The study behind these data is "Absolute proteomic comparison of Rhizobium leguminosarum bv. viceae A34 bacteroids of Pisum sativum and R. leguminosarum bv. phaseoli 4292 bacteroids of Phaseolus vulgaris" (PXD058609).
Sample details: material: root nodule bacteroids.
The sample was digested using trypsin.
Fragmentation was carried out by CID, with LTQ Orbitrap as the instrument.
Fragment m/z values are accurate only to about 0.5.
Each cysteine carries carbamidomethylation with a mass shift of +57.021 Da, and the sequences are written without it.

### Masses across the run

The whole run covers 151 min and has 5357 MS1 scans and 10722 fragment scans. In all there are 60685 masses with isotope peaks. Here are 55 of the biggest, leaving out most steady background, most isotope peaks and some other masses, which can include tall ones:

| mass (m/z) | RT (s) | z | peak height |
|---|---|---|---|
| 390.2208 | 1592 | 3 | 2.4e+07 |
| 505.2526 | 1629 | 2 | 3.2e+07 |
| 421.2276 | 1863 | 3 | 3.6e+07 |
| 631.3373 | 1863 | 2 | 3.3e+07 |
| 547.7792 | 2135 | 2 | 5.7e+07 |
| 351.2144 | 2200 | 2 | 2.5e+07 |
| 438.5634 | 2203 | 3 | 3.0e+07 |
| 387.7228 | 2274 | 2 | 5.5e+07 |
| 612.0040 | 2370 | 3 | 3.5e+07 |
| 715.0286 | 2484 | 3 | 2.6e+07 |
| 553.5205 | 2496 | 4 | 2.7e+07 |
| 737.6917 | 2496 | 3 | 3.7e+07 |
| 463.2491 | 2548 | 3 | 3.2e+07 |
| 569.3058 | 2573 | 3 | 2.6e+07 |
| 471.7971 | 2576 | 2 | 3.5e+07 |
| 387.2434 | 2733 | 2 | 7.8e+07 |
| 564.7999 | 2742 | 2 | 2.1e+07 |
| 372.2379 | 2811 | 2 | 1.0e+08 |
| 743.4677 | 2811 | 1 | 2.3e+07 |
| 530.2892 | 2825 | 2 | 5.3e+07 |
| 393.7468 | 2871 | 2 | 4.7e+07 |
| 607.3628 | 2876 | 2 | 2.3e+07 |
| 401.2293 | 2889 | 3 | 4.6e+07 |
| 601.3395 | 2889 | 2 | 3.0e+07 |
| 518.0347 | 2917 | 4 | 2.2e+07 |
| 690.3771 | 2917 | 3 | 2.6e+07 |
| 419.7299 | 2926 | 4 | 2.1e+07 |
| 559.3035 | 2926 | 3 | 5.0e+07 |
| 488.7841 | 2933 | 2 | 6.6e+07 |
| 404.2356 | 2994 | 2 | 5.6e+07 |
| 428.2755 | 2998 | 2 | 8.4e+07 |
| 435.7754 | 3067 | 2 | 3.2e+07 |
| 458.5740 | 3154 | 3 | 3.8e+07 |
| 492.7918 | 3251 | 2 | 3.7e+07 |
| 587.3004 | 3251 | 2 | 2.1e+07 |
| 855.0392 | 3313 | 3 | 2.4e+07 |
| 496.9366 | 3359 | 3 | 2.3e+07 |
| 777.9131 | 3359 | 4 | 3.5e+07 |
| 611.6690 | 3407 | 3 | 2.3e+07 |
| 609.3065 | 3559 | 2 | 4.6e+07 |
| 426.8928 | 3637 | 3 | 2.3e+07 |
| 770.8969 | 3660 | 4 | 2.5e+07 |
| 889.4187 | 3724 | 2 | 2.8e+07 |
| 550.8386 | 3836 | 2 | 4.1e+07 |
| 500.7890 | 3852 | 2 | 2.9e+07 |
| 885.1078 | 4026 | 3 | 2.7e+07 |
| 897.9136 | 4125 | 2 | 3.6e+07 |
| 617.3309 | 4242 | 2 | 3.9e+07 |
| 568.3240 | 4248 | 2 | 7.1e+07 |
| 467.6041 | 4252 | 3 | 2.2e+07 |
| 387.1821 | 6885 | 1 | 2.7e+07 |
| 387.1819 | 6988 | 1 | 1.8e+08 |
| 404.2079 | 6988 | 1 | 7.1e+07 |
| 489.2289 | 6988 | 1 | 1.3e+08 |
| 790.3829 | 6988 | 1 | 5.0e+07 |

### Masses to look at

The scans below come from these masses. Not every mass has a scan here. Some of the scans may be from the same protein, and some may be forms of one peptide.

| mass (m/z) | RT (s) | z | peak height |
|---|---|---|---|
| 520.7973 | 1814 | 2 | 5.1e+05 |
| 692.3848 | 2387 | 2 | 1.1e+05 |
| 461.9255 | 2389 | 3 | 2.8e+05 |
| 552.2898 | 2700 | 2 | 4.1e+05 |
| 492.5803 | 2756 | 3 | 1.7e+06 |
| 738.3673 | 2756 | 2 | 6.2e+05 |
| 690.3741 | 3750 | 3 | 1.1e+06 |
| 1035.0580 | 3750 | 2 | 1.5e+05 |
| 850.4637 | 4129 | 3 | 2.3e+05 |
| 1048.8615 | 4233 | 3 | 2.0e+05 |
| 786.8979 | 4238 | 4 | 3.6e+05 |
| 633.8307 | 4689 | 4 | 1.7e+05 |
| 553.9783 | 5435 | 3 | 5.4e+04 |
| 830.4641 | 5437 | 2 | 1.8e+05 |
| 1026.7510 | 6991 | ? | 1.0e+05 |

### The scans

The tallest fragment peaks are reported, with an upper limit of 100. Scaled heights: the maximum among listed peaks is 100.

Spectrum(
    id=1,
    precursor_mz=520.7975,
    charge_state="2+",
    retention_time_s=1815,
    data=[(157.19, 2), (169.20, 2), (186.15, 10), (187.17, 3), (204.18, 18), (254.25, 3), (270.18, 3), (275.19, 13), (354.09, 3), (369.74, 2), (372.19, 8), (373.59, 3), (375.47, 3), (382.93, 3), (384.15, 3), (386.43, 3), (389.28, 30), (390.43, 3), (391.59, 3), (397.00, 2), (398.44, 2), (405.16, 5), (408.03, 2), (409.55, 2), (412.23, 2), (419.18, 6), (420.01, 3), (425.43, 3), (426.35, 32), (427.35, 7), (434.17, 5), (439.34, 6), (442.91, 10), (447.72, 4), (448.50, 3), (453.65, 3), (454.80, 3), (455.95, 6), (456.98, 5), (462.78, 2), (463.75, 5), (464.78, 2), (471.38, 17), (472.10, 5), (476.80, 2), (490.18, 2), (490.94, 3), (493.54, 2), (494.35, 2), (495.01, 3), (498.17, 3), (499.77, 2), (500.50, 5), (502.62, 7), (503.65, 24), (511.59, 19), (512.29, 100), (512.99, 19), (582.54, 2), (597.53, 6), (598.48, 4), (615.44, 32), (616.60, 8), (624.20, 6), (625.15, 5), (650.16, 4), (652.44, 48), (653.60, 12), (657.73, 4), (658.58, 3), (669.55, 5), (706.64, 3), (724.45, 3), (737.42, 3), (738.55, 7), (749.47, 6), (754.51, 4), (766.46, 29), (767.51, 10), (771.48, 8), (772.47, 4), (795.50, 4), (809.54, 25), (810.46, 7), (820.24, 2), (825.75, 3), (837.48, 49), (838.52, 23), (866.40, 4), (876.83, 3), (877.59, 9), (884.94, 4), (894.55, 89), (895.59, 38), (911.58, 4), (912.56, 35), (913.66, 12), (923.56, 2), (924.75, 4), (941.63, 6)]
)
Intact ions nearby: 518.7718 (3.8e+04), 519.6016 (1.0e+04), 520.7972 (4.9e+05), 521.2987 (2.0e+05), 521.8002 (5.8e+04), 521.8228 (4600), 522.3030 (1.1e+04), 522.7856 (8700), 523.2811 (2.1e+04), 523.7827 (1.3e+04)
Fragment assignments:
y2 +GK 204.18
y3 +A 275.19
y4 +N 389.28
y6 +PE 615.44
y7 +R 771.48
y8 2+ +I 442.91
y9 +G 941.63
y9 2+ 471.38
b2 +VG 157.19
b3 +I 270.18
b4 +R 426.35
b6 +PE 652.44
b7 +N 766.46
b8 +A 837.48
b9 +G 894.55
y2-H2O 186.15
y4-NH3 372.19
y9-H2O 923.56
b7-NH3 749.47
b9-NH3 877.59
a4 398.44
a8 809.54
y4 M+1 390.43
b4 M+1 427.35
y6 M+1 616.60
b6 M+1 653.60
b7 M+1 767.51
y7 M+1 772.47
b8 M+1 838.52
b9 M+1 895.59
Potential peptides:
#1 VGIRPENAGK (confident, 99%)
From: cysteine synthase (cysK, A0A7K3VD64)

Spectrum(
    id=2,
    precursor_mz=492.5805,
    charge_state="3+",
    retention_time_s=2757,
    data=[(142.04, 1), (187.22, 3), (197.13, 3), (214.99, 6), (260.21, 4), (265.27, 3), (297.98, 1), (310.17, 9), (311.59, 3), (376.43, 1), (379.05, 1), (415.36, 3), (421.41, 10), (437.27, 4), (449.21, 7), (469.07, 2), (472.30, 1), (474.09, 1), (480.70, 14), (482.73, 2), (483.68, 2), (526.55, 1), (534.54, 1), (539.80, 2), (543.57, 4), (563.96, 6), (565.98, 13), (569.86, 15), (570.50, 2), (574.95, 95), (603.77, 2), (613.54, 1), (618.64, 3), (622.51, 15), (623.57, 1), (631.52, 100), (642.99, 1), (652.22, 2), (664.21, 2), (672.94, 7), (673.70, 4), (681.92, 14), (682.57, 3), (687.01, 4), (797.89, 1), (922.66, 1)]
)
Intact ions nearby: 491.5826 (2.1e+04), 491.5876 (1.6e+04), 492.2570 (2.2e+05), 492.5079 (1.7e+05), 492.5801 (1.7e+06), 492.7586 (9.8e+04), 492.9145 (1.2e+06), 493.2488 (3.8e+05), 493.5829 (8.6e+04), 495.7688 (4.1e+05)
Fragment assignments:
y4 437.27
y12 2+ 574.95
y13 2+ +L 631.52
y13 3+ 421.41
y14 2+ +T 681.92
b2 +IT 214.99
b12 2+ 563.96
y12-H2O 2+ 565.98
y13-H2O 2+ 622.51
y14-H2O 2+ 672.94
b2-H2O 197.13
b3-H2O 310.17
a2 187.22
Potential peptides:
#1 ITLPDGQGGTVSGHH (confident, 99%)
From: FtsP/CotA-like multicopper oxidase with cupredoxin domain (GGE66_006309, A0A7W6YUV4)

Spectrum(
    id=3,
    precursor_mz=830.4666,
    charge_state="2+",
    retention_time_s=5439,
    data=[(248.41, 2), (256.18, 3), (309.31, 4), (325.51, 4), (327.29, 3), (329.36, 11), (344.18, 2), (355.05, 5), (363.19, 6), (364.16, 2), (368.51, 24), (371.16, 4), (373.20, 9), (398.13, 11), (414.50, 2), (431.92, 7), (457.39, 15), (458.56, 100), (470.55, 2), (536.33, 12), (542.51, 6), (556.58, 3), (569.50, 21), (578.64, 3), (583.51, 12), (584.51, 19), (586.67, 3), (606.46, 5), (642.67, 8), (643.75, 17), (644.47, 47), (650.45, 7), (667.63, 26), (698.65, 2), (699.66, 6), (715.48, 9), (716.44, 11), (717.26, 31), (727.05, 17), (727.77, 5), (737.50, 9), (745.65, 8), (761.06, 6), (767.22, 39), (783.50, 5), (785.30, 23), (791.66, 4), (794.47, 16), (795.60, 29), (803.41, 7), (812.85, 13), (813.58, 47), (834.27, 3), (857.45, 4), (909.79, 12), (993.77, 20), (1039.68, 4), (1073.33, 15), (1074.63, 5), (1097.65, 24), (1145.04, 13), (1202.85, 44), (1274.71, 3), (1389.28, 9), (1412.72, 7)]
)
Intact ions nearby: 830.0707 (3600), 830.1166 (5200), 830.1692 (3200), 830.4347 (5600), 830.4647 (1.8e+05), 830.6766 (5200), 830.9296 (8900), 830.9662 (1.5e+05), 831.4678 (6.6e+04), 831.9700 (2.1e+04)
Fragment assignments:
y2 +TK 248.41
y4 +PI 458.56
y5 +Q 586.67
y6 +L 699.66
y8 +YM 993.77
y13 2+ 745.65
b7 667.63
b10 +YML 1074.63
b11 +Q 1202.85
y5-NH3 569.50
b4-H2O 368.51
b6-H2O 578.64
b7-NH3 650.45
b8-NH3 or y7-NH3 813.58
Potential peptides:
#1 AVTNPLAYMLQPITK (probable, 85%)
From: FtsP/CotA-like multicopper oxidase with cupredoxin domain (GGE66_006309, A0A7W6YUV4)

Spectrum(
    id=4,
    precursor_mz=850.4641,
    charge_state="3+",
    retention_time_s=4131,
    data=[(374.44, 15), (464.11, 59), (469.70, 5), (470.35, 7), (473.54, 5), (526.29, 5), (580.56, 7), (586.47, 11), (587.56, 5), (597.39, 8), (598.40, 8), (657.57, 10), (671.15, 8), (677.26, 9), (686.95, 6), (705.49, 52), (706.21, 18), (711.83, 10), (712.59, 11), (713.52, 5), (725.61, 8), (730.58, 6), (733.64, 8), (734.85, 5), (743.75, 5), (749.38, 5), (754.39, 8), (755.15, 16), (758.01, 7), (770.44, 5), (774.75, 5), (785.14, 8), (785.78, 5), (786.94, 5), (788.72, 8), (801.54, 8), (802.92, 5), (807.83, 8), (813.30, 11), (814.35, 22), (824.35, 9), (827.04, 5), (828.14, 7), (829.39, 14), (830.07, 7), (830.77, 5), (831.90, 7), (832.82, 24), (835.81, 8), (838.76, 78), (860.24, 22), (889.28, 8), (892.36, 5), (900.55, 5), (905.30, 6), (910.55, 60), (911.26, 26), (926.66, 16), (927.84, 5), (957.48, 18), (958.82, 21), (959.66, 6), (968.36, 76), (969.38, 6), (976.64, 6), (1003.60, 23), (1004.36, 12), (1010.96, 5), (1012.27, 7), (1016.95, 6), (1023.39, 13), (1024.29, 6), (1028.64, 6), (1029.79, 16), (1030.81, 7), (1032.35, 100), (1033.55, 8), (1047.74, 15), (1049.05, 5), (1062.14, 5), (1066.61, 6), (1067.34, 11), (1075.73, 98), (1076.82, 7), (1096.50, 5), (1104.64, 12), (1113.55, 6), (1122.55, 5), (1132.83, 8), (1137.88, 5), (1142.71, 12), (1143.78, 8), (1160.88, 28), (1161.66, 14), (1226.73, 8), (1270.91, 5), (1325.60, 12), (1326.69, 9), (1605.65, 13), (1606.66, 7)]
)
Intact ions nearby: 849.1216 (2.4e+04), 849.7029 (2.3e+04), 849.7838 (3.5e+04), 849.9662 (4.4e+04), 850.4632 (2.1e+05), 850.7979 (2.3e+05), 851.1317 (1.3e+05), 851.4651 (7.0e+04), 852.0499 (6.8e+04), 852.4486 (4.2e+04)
Fragment assignments:
y6 657.57
y8 +LR 926.66
y8 2+ 464.11
y12 2+ 677.26
y13 2+ +G 705.49
y17 2+ 910.55
y18 2+ +D 968.36
y19 2+ +A 1003.60
y20 2+ +G 1032.35
y21 2+ +S 1075.73
y23 2+ +GL 1160.88
b6-H2O 526.29
b7-H2O 597.39
b7-NH3 598.40
b9-NH3 814.35
b12-H2O 1122.55
y14 2+ or b16 2+ 755.15
y7 or b9-H2O 813.30
y16 2+ or b18-H2O 2+ 860.24
y8 M+1 927.84
Potential peptides:
#1 QTGLSGADTPLVGPTIDLRPGQTVR (confident, 99%)
From: FtsP/CotA-like multicopper oxidase with cupredoxin domain (GGE66_006309, A0A7W6YUV4)

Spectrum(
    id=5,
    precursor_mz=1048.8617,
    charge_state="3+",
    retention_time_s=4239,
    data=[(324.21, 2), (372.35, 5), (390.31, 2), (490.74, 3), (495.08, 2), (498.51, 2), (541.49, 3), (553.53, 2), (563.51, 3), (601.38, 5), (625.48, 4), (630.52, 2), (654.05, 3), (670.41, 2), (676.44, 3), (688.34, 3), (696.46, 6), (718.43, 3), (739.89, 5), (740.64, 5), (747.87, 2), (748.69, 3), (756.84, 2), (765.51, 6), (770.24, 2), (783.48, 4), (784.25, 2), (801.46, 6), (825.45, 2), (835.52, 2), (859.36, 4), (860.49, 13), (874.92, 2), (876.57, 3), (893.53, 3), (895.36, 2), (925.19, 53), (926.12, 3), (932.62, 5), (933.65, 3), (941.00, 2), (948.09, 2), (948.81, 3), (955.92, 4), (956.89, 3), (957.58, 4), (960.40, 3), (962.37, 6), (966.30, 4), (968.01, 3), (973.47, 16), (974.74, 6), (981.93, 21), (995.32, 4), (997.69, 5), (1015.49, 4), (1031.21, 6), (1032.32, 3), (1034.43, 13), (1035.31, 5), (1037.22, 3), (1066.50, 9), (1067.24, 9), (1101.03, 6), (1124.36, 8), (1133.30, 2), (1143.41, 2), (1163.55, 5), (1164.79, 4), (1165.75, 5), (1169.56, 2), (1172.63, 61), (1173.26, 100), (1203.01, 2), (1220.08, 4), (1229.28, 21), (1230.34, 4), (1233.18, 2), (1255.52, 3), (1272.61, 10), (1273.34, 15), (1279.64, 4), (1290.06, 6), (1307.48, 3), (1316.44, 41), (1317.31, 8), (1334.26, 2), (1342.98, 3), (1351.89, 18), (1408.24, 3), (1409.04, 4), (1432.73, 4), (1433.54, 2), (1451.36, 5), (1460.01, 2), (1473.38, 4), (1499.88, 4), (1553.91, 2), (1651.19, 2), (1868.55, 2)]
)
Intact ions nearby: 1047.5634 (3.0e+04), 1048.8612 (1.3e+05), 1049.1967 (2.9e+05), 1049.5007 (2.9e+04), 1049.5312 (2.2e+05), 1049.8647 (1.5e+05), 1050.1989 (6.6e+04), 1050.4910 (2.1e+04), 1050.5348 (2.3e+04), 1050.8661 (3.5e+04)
Fragment assignments:
y7 893.53
y15 2+ 925.19
y16 2+ +I 981.93
y17 2+ +V 1031.21
y19 2+ +DA 1124.36
y20 2+ +P 1172.63
y21 2+ +L 1229.28
y22 2+ +S 1272.61
y23 2+ +S 1316.44
y24 2+ +A 1351.89
y25 2+ +L 1408.24
b6 601.38
b7 +S 688.34
b8 +L 801.46
b16 2+ 825.45
b27 2+ 1499.88
y16-NH3 2+ 973.47
b8-H2O 783.48
y18 2+ or b11-H2O 1066.50
Potential peptides:
#1 AEELASSLPDAVIPQQFENPDNPEIHRK (confident, 99%)
From: cysteine synthase (cysK, A0A7K3VD64)

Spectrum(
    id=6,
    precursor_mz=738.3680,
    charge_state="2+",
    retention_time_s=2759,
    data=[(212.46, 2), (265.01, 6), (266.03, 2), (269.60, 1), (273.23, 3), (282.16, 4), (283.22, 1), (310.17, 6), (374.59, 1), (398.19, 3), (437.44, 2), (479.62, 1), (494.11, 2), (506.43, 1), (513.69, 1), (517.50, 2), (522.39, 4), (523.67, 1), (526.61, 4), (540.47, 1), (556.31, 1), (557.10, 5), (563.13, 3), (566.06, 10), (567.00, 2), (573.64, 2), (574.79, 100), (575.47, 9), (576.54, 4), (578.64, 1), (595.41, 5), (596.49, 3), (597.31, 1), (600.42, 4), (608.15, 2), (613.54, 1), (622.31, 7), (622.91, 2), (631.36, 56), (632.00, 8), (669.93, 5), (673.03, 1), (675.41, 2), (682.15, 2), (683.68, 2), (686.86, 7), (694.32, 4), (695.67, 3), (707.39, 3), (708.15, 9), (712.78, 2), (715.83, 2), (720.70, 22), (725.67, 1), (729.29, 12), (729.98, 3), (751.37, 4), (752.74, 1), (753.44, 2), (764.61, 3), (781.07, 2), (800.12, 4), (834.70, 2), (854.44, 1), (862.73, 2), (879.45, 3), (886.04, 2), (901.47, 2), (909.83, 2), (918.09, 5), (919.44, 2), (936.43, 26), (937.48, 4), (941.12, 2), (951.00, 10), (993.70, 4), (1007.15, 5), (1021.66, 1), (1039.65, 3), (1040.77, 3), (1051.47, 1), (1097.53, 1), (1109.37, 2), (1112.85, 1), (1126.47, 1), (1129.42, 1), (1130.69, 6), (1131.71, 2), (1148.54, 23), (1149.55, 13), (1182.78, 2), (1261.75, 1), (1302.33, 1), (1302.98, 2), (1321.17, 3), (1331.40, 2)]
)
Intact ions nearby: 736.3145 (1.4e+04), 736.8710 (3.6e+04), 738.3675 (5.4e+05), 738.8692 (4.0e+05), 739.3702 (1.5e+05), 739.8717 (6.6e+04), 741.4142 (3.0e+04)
Fragment assignments:
y7 694.32
y8 +G 751.37
y9 +Q 879.45
y10 +G 936.43
y12 +PD 1148.54
y12 2+ 574.79
y13 2+ +L 631.36
b11 1039.65
y12-H2O 2+ 566.06
b3-H2O 310.17
b5-H2O 522.39
b7-H2O 707.39
precursor-H2O 2+ 729.29
y10 M+1 937.48
y12 M+1 1149.55
Potential peptides:
#1 ITLPDGQGGTVSGHH (confident, 99%)
From: FtsP/CotA-like multicopper oxidase with cupredoxin domain (GGE66_006309, A0A7W6YUV4)

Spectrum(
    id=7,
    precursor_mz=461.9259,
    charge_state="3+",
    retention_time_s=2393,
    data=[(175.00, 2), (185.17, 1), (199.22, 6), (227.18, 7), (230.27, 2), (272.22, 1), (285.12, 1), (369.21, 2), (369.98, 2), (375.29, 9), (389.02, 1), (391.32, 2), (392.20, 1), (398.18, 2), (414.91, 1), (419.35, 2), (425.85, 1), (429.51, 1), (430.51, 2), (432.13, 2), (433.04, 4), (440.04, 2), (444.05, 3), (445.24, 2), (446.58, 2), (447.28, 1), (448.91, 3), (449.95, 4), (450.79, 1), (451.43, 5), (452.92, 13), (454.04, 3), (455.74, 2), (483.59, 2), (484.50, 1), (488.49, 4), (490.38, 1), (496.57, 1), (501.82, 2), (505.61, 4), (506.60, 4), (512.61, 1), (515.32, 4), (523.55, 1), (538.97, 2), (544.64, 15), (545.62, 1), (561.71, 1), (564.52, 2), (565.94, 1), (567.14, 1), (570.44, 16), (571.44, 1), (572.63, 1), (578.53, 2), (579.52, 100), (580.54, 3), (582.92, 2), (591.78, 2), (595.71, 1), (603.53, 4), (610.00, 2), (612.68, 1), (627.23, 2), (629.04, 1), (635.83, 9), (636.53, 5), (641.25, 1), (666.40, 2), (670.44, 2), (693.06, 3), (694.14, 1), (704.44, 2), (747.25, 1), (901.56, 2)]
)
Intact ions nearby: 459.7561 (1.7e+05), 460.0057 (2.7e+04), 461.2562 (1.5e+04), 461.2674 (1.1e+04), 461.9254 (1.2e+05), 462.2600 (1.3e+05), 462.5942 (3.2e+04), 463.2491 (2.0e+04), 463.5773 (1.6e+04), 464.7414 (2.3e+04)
Fragment assignments:
y3 +AER 375.29
y4 +I 488.49
y5 +D 603.53
y9 2+ 451.43
y10 2+ +Q 515.32
y11 2+ +K 579.52
y12 2+ +L 635.83
b2 +LL 227.18
b9 2+ 448.91
b10 2+ +I 505.61
y11-H2O 2+ 570.44
b9-H2O 2+ 440.04
a2 199.22
Potential peptides:
#1 LLKQPGGSDIAER (confident, 99%)
From: FtsP/CotA-like multicopper oxidase with cupredoxin domain (GGE66_006309, A0A7W6YUV4)

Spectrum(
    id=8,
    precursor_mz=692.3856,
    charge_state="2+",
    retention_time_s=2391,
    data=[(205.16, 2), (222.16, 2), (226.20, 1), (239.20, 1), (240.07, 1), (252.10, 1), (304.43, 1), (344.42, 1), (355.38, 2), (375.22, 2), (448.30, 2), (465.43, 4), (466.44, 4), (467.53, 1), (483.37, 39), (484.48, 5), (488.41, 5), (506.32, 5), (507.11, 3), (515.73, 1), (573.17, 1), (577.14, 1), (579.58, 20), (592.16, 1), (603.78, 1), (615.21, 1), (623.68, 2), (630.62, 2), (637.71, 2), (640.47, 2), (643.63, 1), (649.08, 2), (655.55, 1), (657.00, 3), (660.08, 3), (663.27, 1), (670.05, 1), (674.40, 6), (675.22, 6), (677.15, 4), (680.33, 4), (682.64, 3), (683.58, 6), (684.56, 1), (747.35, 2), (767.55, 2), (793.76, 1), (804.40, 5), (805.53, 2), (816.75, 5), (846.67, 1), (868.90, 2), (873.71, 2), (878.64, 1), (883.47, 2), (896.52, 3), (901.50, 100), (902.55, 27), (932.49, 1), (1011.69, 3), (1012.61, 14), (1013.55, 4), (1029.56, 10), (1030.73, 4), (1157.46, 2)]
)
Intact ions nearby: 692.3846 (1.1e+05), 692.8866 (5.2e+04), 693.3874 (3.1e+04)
Fragment assignments:
y4 488.41
y8 804.40
y9 +P 901.50
y10 +Q 1029.56
y11 2+ +K 579.58
b3 +LLK 355.38
b4 +Q 483.37
b9 896.52
y9-H2O 883.47
y10-NH3 1012.61
y10-H2O 2+ 506.32
b4-H2O 465.43
b4-NH3 466.44
precursor-H2O 2+ 683.58
b4-NH3 M+1 467.53
b4 M+1 484.48
y8 M+1 805.53
y9 M+1 902.55
y10-NH3 M+1 1013.55
y10 M+1 1030.73
Potential peptides:
#1 LLKQPGGSDIAER (confident, 99%)
From: FtsP/CotA-like multicopper oxidase with cupredoxin domain (GGE66_006309, A0A7W6YUV4)

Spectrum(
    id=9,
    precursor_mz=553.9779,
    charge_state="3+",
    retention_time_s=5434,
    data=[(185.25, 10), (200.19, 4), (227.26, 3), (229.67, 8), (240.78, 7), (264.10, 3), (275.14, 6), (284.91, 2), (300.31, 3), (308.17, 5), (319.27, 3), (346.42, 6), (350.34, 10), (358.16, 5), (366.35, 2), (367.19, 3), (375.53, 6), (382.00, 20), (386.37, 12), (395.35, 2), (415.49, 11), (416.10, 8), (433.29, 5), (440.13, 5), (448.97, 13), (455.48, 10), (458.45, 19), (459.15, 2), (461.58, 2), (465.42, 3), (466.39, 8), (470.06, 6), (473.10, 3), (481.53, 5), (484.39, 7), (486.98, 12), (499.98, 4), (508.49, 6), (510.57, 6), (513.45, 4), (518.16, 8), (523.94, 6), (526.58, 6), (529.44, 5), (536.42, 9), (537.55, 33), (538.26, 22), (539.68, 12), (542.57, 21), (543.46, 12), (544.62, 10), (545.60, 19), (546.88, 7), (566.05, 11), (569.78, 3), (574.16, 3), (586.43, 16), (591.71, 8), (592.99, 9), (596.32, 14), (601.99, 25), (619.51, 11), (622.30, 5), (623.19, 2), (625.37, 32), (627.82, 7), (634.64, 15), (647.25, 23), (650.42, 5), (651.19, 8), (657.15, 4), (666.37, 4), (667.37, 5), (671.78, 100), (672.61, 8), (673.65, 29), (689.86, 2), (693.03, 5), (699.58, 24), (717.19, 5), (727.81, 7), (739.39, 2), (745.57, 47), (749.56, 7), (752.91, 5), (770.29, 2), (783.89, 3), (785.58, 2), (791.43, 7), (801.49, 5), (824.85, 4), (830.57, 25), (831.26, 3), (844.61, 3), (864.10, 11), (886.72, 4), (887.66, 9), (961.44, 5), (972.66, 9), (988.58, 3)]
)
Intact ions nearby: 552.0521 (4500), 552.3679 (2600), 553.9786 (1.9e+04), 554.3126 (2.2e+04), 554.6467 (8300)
Same neutral mass as scan 3, at another charge and at about the same time. Recurring here: scan 3's y4, y5, y6 and y13 2+.
Fragment assignments:
y4 458.45
y5 +Q 586.43
y6 +L 699.58
y6 2+ 350.34
y13 2+ 745.57
b4 386.37
b6 +PL 596.32
b10 2+ 537.55
b11 2+ +Q 601.99
b5-NH3 466.39
b11-H2O 2+ 592.99
y7 2+ or b8 2+ 416.10
y7 or b8 830.57
Potential peptides:
#1 AVTNPLAYMLQPITK (confident, 99%)
From: FtsP/CotA-like multicopper oxidase with cupredoxin domain (GGE66_006309, A0A7W6YUV4)

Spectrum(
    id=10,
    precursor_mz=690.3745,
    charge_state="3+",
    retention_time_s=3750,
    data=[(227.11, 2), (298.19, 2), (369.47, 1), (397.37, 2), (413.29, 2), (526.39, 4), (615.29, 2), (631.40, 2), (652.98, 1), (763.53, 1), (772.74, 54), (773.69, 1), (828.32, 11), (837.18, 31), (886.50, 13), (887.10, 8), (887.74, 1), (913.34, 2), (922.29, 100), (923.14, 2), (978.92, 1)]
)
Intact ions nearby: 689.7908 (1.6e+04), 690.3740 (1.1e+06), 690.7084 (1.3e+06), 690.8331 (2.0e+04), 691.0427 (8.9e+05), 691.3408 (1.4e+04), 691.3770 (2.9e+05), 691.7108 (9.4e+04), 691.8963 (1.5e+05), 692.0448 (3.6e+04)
Fragment assignments:
y16 2+ 772.74
y17 2+ +E 837.18
y18 2+ +V 886.50
y19 2+ +A 922.29
b2 +II 227.11
b3 +A 298.19
b4 +V 397.37
b5 +E 526.39
y17-H2O 2+ or y17-NH3 2+ 828.32
Potential peptides:
#1 IIAVEPADSPILSGGNPGPHK (probable, 90%)
From: cysteine synthase (cysK, A0A7K3VD64)

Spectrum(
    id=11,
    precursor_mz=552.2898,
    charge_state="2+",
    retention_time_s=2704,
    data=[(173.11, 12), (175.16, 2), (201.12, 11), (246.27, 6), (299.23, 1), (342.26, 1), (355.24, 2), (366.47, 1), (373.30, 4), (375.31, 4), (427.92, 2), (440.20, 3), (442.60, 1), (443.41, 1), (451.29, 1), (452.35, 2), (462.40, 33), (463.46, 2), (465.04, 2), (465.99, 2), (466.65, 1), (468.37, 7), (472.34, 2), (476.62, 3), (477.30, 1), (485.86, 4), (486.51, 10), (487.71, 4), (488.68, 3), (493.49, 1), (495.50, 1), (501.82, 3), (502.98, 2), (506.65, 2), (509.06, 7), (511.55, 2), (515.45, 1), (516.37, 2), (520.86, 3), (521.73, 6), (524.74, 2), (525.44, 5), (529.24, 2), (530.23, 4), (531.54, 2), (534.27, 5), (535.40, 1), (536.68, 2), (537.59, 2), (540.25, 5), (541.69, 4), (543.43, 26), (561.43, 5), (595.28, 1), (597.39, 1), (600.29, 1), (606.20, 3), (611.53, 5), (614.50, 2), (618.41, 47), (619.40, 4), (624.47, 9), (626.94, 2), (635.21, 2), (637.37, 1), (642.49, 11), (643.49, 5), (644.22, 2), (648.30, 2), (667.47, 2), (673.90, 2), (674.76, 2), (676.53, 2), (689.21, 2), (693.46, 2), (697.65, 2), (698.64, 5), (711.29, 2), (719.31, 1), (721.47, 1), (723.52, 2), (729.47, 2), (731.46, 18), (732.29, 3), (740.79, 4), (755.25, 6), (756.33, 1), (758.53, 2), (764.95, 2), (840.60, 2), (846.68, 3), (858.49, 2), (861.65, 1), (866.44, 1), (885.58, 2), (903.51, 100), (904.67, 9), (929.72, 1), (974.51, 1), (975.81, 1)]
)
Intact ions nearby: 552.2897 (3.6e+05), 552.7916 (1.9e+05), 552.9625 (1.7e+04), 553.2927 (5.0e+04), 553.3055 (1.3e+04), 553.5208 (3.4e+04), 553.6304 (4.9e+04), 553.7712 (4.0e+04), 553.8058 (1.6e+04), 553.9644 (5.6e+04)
Fragment assignments:
y1 +R 175.16
y2 +A 246.27
y3 +E 375.31
y4 +S 462.40
y5 +V 561.43
y6 +G 618.41
y7 +L 731.46
y8 +D 846.68
y9 +G 903.51
b2 +TV 201.12
b4 +GD 373.30
b5 +L 486.51
b7 +GV 642.49
b8 +S 729.47
y9-H2O 885.58
b4-H2O 355.24
b5-H2O 468.37
b6-H2O 525.44
b7-H2O 624.47
b9-H2O 840.60
a2 173.11
y4 M+1 463.46
b5 M+1 487.71
y6 M+1 619.40
b7 M+1 643.49
y7 M+1 732.29
y9 M+1 904.67
Potential peptides:
#1 TVGDLGVSEAR (confident, 99%)
From: Aldo/keto reductase (DLJ82_1349, A0A2Z4YCC8)

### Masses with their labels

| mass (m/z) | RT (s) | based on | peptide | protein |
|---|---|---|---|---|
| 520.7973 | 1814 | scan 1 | VGIRPENAGK | cysK |
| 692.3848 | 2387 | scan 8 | LLKQPGGSDIAER | FtsP/CotA-like multicopper oxidase with cupredoxin domain (A0A7W6YUV4) |
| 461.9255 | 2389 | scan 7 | LLKQPGGSDIAER | FtsP/CotA-like multicopper oxidase with cupredoxin domain (A0A7W6YUV4) |
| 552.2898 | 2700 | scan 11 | TVGDLGVSEAR | Aldo/keto reductase (A0A2Z4YCC8) |
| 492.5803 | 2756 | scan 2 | ITLPDGQGGTVSGHH | FtsP/CotA-like multicopper oxidase with cupredoxin domain (A0A7W6YUV4) |
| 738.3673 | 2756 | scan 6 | ITLPDGQGGTVSGHH | FtsP/CotA-like multicopper oxidase with cupredoxin domain (A0A7W6YUV4) |
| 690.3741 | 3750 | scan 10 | IIAVEPADSPILSGGNPGPHK | cysK |
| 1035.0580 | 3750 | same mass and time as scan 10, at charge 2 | IIAVEPADSPILSGGNPGPHK | cysK |
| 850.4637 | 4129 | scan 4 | QTGLSGADTPLVGPTIDLRPGQTVR | FtsP/CotA-like multicopper oxidase with cupredoxin domain (A0A7W6YUV4) |
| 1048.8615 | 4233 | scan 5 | AEELASSLPDAVIPQQFENPDNPEIHRK | cysK |
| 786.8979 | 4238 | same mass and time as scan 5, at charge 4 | AEELASSLPDAVIPQQFENPDNPEIHRK | cysK |
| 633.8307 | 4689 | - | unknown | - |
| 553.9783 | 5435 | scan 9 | AVTNPLAYMLQPITK | FtsP/CotA-like multicopper oxidase with cupredoxin domain (A0A7W6YUV4) |
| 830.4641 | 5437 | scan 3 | AVTNPLAYMLQPITK | FtsP/CotA-like multicopper oxidase with cupredoxin domain (A0A7W6YUV4) |
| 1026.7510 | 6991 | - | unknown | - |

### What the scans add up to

- Scans 1, 5 and 10: 3 peptides of cysteine synthase (cysK, A0A7K3VD64). These scans cover residues 139-166, 209-229 and 287-296 of its 320 residues.
- Scans 2, 3, 4, 6, 7, 8 and 9: 4 peptides of FtsP/CotA-like multicopper oxidase with cupredoxin domain (GGE66_006309, A0A7W6YUV4). These scans cover residues 29-43, 96-120, 233-245 and 633-647 of its 647 residues.